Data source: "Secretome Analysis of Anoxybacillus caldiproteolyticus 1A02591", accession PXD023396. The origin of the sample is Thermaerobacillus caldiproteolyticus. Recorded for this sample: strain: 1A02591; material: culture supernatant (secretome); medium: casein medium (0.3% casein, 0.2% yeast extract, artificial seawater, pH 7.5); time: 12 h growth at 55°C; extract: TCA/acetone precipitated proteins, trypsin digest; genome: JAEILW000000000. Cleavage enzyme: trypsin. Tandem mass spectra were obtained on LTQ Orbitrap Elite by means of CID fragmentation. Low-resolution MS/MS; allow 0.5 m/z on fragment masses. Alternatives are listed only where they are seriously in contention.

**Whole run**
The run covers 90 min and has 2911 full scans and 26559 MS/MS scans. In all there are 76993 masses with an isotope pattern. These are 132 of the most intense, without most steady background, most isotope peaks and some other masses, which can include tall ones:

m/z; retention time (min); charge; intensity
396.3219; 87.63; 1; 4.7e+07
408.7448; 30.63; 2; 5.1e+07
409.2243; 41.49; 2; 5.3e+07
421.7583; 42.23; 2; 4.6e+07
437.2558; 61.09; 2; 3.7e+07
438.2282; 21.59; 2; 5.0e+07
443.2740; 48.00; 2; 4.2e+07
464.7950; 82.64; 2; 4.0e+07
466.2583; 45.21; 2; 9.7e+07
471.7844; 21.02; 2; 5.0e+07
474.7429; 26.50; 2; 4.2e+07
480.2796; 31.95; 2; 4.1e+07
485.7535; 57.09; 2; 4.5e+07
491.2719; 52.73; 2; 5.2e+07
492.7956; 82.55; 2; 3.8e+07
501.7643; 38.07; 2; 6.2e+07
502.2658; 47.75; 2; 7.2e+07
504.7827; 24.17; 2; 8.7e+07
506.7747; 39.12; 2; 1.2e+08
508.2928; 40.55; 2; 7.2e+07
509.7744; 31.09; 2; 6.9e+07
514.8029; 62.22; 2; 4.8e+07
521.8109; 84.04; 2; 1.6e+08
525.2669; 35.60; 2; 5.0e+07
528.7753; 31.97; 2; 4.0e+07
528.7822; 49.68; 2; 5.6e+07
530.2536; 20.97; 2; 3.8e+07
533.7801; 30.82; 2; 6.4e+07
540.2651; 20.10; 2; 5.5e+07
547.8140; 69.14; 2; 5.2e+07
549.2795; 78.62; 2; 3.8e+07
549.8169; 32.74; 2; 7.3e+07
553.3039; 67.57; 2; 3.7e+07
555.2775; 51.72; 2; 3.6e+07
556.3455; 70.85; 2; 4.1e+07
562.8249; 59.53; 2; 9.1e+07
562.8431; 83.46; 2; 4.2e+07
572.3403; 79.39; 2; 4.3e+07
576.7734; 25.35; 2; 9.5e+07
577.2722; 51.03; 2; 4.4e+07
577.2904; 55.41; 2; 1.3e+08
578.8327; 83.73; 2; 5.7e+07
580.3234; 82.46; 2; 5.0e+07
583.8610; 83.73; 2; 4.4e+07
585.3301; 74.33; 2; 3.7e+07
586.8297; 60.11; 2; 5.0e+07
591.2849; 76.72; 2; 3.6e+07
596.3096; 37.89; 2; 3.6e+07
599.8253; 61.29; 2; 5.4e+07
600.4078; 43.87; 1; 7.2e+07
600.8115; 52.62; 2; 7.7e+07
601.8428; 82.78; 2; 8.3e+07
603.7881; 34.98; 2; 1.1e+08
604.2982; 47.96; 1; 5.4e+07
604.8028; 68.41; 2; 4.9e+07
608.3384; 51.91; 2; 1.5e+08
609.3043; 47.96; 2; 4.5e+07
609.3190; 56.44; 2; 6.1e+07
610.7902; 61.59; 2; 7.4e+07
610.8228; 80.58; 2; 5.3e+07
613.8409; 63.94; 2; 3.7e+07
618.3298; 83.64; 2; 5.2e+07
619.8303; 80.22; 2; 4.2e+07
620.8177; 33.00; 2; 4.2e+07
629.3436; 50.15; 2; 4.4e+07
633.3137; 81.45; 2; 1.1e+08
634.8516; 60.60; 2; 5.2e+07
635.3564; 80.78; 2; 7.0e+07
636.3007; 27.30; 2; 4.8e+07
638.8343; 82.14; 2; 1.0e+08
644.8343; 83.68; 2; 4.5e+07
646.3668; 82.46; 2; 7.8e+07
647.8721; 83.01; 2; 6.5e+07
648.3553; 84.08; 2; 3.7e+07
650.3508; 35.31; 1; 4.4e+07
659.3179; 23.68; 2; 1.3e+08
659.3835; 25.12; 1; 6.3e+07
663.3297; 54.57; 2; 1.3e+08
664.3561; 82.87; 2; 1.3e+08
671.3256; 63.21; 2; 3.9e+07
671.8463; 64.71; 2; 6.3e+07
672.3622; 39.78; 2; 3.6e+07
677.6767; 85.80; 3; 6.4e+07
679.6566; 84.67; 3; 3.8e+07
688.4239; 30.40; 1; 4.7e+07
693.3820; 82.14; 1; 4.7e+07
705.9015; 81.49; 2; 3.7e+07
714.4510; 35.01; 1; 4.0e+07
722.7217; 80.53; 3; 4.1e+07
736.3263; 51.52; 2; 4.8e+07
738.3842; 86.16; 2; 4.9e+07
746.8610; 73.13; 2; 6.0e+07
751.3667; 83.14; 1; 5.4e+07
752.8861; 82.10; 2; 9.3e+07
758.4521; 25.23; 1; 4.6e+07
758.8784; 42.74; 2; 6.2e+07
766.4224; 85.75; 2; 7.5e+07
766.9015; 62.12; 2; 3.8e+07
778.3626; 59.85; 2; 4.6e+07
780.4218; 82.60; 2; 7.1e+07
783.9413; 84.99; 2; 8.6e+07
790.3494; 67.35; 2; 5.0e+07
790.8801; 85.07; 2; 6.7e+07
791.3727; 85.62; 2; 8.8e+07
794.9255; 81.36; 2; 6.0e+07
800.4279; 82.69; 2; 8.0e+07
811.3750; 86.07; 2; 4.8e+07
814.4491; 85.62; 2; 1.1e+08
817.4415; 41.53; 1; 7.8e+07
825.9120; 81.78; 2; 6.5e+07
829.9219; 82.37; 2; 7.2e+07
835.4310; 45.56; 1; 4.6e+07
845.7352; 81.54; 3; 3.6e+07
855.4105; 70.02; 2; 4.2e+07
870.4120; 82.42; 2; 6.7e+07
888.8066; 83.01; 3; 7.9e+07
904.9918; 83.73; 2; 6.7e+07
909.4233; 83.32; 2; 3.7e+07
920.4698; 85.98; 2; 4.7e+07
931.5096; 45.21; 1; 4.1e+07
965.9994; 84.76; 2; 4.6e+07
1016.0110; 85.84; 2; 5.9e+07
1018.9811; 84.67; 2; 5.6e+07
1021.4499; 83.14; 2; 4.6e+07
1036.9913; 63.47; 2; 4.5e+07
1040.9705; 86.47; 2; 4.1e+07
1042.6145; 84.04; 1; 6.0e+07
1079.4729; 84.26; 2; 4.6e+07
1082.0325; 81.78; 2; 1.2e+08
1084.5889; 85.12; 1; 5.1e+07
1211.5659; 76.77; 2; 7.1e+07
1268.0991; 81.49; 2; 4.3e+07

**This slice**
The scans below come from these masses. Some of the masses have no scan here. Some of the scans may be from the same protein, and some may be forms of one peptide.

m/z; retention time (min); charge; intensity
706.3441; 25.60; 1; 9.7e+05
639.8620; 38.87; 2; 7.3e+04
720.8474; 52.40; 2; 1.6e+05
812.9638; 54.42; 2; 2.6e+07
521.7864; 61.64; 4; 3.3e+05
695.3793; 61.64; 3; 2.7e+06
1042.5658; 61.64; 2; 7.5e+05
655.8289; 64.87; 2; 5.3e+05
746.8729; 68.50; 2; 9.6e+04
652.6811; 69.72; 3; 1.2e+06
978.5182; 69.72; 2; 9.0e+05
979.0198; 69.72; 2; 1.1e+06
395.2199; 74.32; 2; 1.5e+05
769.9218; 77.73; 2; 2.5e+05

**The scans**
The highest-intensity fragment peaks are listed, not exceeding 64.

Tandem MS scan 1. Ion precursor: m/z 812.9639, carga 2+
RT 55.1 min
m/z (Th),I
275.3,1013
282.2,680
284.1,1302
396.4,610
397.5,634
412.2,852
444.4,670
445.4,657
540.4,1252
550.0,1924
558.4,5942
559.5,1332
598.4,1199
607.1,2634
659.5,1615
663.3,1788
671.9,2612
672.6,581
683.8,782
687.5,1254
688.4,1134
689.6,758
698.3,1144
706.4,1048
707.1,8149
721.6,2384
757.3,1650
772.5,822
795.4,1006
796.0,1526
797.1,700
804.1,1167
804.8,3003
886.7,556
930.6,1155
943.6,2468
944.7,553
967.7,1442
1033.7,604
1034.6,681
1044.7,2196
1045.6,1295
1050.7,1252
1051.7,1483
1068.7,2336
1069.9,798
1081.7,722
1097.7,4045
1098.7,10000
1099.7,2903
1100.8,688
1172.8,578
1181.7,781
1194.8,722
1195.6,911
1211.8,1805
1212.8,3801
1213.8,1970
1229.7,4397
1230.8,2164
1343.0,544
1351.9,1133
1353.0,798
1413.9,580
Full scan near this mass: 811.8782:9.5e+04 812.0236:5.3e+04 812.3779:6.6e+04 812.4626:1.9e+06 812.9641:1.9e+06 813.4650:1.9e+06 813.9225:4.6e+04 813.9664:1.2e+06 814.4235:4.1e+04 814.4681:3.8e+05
Top candidate: no peptide assigned

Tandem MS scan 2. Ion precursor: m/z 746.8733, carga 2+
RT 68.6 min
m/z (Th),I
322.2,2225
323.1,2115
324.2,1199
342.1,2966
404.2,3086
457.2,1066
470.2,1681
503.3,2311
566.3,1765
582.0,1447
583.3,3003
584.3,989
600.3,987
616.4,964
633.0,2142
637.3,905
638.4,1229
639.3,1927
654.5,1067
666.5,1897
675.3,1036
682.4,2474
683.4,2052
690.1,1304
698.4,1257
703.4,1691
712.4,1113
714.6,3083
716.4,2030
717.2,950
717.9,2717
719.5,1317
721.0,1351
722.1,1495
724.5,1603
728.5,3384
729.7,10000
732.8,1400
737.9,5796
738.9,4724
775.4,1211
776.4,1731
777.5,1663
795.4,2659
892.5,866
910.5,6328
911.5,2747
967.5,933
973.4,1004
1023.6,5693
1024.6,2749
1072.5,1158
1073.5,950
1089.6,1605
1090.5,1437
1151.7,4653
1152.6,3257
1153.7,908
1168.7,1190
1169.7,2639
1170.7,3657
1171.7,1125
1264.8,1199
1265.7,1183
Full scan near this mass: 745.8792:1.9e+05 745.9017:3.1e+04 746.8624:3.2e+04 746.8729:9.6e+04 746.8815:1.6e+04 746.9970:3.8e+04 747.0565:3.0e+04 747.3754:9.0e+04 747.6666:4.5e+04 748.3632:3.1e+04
Top candidate: NNLQLDEYVQTR
How sure: 99%
Peaks accounted for:
  342.1 b(3)
  404.2 y(3)
  470.2 b(4)
  503.3 y(4)
  566.3 b(5)-NH3
  583.3 b(5)
  584.3 b(5) isotope
  633.0 y(10)(2+)
  666.5 y(5)
  698.4 b(6)
  737.9 precursor-H2O(2+)
  795.4 y(6)
  910.5 y(7)
  911.5 y(7) isotope
  973.4 b(8)-NH3
  1023.6 y(8)
  1024.6 y(8) isotope
  1072.5 b(9)-NH3
  1073.5 b(9)-NH3 isotope
  1089.6 b(9)
  1151.7 y(9)
  1152.6 y(9) isotope
  1264.8 y(10)
  1265.7 y(10) isotope

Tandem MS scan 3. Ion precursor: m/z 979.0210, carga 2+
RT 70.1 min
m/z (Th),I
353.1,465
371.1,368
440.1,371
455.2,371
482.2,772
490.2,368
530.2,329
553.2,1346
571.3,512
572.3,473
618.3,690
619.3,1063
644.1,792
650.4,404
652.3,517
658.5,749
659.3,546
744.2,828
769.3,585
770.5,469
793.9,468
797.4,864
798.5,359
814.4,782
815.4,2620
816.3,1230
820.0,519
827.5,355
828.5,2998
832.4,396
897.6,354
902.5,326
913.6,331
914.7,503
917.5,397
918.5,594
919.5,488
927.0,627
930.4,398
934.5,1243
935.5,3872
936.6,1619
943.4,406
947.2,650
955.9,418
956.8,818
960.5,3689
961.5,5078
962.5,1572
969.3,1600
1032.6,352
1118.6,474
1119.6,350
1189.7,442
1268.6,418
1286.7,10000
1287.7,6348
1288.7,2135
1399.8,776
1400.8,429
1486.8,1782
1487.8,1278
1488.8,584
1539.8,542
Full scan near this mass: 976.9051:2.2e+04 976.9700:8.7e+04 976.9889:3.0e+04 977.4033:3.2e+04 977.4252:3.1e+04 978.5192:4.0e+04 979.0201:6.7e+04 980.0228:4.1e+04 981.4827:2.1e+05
Top candidate: VAEAVSLPASEEDKEILR selected as M+1
How sure: 99%
Peaks accounted for:
  371.1 b(4)
  530.2 y(4)
  652.3 b(7)-H2O
  658.5 y(5)
  744.2 y(13)(2+)
  897.6 a(10)
  902.5 y(7)
  969.3 precursor-H2O(2+)
  1118.6 y(9)
  1119.6 y(9) isotope
  1189.7 y(10)
  1268.6 y(11)-H2O
  1286.7 y(11)
  1287.7 y(11) isotope
  1399.8 y(12)
  1400.8 y(12) isotope
  1486.8 y(13)
  1487.8 y(13) isotope

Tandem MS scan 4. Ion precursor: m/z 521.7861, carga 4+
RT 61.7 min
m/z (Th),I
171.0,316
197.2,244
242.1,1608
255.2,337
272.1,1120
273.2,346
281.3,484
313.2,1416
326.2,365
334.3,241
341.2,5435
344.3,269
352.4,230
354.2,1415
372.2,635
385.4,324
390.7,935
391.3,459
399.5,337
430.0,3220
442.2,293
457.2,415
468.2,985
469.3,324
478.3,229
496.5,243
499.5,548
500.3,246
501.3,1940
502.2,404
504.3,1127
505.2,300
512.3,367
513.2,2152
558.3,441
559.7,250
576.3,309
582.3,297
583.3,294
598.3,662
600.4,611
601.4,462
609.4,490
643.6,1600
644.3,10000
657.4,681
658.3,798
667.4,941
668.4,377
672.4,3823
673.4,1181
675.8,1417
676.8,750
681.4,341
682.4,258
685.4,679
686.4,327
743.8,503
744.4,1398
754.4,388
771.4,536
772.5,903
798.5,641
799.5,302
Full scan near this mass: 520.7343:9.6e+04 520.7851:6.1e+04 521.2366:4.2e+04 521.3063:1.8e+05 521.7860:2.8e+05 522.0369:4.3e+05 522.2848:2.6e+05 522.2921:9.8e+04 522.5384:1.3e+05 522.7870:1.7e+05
Top candidate: KVAEAVSLPASEEDKEILR
How sure: 90%
Peaks accounted for:
  430.0 y(11)(3+)
  513.2 y(4)-NH3 or b(15)-H2O(3+)
  598.3 b(6)
  644.3 y(11)(2+)
  658.3 y(5)
  667.4 b(7)-H2O
  685.4 b(7)
  686.4 b(7) isotope
  798.5 b(8)
  799.5 b(8) isotope

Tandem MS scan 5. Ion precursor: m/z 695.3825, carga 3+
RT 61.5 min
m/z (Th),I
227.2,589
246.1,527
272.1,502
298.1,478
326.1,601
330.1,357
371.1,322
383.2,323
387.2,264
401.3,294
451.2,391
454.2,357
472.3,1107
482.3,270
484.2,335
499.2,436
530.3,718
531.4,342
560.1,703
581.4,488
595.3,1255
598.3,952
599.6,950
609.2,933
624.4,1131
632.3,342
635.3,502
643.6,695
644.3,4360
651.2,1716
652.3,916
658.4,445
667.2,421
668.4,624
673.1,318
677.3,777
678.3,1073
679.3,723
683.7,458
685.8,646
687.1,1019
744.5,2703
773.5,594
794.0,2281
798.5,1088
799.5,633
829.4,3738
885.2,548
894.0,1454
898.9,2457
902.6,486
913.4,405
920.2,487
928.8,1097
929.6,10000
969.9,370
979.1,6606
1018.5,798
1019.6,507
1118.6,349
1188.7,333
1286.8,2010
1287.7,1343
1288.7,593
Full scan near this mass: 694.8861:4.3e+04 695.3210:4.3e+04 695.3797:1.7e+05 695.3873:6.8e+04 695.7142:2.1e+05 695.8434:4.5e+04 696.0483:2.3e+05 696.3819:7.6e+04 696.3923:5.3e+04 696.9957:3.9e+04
Same neutral mass as scan 4, at another charge and at about the same time. Recurring here: that scan's b(6), b(8) and y(5).
Top candidate: KVAEAVSLPASEEDKEILR
How sure: 99%
Peaks accounted for:
  387.2 y(6)(2+)
  401.3 y(3)
  482.3 b(5)-NH3
  499.2 b(5)
  530.3 y(4)
  531.4 y(4) isotope
  560.1 y(9)(2+)
  581.4 b(6)-NH3
  595.3 y(10)(2+)
  598.3 b(6)
  658.4 y(5)
  668.4 b(7)-NH3
  773.5 y(6)
  798.5 b(8)
  799.5 b(8) isotope
  829.4 y(15)(2+)
  898.9 b(17)(2+)
  902.6 y(7)
  928.8 y(17)(2+)
  1118.6 y(9)
  1286.8 y(11)
  1287.7 y(11) isotope

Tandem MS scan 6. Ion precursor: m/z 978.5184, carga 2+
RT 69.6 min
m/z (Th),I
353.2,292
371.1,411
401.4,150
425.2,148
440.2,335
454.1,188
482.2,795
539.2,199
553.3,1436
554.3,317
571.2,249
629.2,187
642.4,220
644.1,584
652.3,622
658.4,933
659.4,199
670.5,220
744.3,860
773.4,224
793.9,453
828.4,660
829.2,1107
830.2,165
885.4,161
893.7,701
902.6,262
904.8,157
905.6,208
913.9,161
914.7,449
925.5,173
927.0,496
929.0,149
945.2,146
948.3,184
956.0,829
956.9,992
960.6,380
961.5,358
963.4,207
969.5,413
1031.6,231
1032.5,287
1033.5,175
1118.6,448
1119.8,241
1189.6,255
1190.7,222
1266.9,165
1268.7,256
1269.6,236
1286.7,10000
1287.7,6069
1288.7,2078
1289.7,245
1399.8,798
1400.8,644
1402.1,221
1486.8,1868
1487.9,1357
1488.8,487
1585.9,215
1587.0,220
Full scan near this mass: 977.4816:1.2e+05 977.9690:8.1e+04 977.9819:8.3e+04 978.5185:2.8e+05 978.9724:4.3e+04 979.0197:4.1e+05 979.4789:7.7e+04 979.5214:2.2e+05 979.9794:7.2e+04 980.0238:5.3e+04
Compared with scan 4, this peptide measures about 128.09 Da lighter. Recurring here: that scan's y(5) and y(11)(2+). Moved by the same mass: scan 4's b(8) to 670.5 (b(7) here).
Top candidate: VAEAVSLPASEEDKEILR
How sure: 99%
Peaks accounted for:
  353.2 b(4)-H2O
  371.1 b(4)
  401.4 y(3)
  642.4 a(7)
  644.1 y(11)(2+)
  652.3 b(7)-H2O
  658.4 y(5)
  659.4 y(5) isotope
  670.5 b(7)
  744.3 y(13)(2+)
  773.4 y(6)
  829.2 y(15)(2+)
  893.7 y(16)(2+)
  902.6 y(7)
  1031.6 y(8)
  1118.6 y(9)
  1119.8 y(9) isotope
  1189.6 y(10)
  1190.7 y(10) isotope
  1268.7 y(11)-H2O
  1286.7 y(11)
  1287.7 y(11) isotope
  1399.8 y(12)
  1400.8 y(12) isotope
  1486.8 y(13)
  1487.9 y(13) isotope
  1585.9 y(14)
  1587.0 y(14) isotope

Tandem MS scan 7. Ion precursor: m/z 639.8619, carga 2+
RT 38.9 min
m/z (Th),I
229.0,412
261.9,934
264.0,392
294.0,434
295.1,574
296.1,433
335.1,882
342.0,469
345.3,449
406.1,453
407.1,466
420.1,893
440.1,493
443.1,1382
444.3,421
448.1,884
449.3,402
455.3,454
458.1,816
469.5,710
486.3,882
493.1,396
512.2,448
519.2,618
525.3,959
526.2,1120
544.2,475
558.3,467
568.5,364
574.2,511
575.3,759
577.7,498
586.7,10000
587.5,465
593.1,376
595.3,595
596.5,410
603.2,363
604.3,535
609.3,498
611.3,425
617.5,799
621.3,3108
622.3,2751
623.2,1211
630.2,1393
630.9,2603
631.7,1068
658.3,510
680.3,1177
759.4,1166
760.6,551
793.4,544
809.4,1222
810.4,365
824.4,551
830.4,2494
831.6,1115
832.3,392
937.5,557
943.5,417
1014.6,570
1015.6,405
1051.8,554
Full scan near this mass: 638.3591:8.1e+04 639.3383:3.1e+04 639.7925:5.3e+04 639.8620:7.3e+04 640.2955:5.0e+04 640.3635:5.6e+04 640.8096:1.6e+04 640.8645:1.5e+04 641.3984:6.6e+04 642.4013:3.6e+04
Top candidate: DIIKEGHPTLR
How sure: 85%
Peaks accounted for:
  229.0 b(2)
  342.0 b(3)
  486.3 y(4)
  526.2 y(9)(2+)
  630.9 precursor-H2O(2+)
  680.3 y(6)
  793.4 b(7)
  809.4 y(7)
  810.4 y(7) isotope
  937.5 y(8)

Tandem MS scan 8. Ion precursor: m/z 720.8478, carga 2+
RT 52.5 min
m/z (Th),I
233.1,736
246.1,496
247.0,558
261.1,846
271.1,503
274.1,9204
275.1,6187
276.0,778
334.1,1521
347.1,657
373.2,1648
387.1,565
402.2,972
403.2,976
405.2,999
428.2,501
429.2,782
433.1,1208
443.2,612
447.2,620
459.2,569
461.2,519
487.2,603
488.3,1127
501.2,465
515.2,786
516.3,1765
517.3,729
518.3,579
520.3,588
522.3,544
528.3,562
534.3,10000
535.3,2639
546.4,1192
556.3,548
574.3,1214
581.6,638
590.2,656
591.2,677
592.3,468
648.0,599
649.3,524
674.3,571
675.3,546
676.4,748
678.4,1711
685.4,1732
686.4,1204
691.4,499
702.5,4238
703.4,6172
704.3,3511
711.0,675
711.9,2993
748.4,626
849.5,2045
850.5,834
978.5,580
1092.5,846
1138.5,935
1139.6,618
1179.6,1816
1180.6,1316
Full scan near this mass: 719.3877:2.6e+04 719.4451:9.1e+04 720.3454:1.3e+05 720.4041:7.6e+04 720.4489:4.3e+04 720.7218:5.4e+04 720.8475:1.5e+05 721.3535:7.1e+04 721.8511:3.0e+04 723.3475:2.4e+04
Top candidate: not identified

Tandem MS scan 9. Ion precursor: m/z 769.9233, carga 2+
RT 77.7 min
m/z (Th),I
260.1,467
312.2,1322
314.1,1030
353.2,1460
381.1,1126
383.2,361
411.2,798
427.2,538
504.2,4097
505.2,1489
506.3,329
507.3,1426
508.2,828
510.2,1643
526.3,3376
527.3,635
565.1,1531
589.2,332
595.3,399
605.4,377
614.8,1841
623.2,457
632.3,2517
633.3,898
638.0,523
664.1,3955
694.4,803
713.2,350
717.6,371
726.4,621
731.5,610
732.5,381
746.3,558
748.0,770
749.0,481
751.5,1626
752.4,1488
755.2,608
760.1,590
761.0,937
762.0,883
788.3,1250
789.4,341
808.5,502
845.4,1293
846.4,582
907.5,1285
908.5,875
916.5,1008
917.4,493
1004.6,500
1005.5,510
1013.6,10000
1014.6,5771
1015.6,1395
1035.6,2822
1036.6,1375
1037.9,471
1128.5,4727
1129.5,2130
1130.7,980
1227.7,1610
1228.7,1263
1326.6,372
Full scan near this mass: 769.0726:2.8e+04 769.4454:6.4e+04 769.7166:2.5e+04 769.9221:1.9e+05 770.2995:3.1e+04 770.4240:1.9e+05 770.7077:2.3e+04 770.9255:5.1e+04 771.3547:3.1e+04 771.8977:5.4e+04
Top candidate: LVVVDPAGGVQPMTR
How sure: 99%
Peaks accounted for:
  312.2 b(3)
  411.2 b(4)
  504.2 y(4)
  505.2 y(4) isotope
  507.3 y(10)(2+)
  526.3 b(5)
  527.3 b(5) isotope
  595.3 a(6)
  605.4 b(6)-H2O
  632.3 y(5)
  633.3 y(5) isotope
  664.1 y(13)(2+)
  694.4 b(7)
  731.5 y(6)
  751.5 b(8)
  761.0 precursor-H2O(2+)
  788.3 y(7)
  789.4 y(7) isotope
  808.5 b(9)
  845.4 y(8)
  846.4 y(8) isotope
  907.5 b(10)
  908.5 b(10) isotope
  916.5 y(9)
  917.4 y(9) isotope
  1013.6 y(10)
  1014.6 y(10) isotope
  1035.6 b(11)
  1036.6 b(11) isotope
  1128.5 y(11)
  1129.5 y(11) isotope
  1227.7 y(12)
  1228.7 y(12) isotope
  1326.6 y(13)

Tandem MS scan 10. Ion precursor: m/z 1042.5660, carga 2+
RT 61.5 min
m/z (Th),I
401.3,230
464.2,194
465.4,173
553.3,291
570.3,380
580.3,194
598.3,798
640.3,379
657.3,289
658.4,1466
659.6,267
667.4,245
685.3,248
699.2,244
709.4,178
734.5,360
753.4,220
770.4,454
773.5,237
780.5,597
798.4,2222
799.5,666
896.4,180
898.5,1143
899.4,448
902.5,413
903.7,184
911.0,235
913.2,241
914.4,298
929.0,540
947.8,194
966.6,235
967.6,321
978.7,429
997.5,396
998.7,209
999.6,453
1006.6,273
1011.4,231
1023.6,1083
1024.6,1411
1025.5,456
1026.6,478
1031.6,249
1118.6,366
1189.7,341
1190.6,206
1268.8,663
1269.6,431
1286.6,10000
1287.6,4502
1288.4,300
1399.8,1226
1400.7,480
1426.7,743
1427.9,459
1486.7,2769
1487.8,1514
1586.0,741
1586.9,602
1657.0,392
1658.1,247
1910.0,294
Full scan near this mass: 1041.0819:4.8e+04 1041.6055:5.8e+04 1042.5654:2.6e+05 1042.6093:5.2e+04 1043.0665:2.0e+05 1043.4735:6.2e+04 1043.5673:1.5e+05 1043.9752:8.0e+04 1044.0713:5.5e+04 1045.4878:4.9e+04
The same neutral mass as scan 4, in a different charge state and at about the same time. The peaks in common include scan 4's b(6), b(7), b(8) and y(5).
Top candidate: KVAEAVSLPASEEDKEILR
How sure: 99%
Peaks accounted for:
  401.3 y(3)
  570.3 a(6)
  580.3 b(6)-H2O
  598.3 b(6)
  658.4 y(5)
  667.4 b(7)-H2O
  685.3 b(7)
  770.4 a(8)
  773.5 y(6)
  780.5 b(8)-H2O
  798.4 b(8)
  799.5 b(8) isotope
  902.5 y(7)
  929.0 y(17)(2+)
  966.6 b(10)
  978.7 y(18)(2+)
  1031.6 y(8)
  1118.6 y(9)
  1286.6 y(11)
  1287.6 y(11) isotope
  1399.8 y(12)
  1400.7 y(12) isotope
  1426.7 b(14)
  1427.9 b(14) isotope
  1486.7 y(13)
  1487.8 y(13) isotope
  1657.0 y(15)
  1658.1 y(15) isotope
  1910.0 b(18)

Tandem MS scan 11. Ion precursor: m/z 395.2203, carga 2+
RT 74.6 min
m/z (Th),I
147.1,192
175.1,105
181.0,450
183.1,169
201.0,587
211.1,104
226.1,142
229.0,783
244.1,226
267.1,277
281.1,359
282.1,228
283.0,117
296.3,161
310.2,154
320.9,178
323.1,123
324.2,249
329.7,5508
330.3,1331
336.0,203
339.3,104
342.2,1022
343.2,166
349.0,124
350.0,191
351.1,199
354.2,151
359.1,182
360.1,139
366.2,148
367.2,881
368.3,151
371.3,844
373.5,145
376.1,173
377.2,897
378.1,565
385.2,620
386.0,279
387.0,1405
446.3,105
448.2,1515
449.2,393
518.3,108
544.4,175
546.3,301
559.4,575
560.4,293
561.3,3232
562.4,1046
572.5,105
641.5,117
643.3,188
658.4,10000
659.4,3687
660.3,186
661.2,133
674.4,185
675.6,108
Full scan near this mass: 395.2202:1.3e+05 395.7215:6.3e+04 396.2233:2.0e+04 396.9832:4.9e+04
Top candidate: no reliable match

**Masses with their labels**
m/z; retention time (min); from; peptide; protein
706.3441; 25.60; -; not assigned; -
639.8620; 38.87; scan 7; DIIKEGHPTLR; def
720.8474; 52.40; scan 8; not assigned; -
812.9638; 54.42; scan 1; not assigned; -
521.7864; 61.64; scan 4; KVAEAVSLPASEEDKEILR; def
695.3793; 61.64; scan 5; KVAEAVSLPASEEDKEILR; def
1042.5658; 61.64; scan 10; KVAEAVSLPASEEDKEILR; def
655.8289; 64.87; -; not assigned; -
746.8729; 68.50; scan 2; NNLQLDEYVQTR; asparagine synthase (glutamine-hydrolyzing) (A0A7V9Z6C7)
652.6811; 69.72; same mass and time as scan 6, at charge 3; VAEAVSLPASEEDKEILR; def
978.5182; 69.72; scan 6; VAEAVSLPASEEDKEILR; def
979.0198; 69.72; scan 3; VAEAVSLPASEEDKEILR selected as M+1; def
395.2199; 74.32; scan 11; not assigned; -
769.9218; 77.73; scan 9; LVVVDPAGGVQPMTR; asparagine synthase (glutamine-hydrolyzing) (A0A7V9Z6C7)

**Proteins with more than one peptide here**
- Scans 2 and 9: 2 peptides of asparagine synthase (glutamine-hydrolyzing) (HNR31_001636, A0A7V9Z6C7, Thermaerobacillus caldiproteolyticus). These scans cover residues 51-65 and 421-432 of its 615 residues.
- Scans 3, 4, 5, 6, 7 and 10: 3 peptides of Peptide deformylase (def, A0A7V9Z562, Thermaerobacillus caldiproteolyticus). These scans cover residues 6-35 of its 184 residues.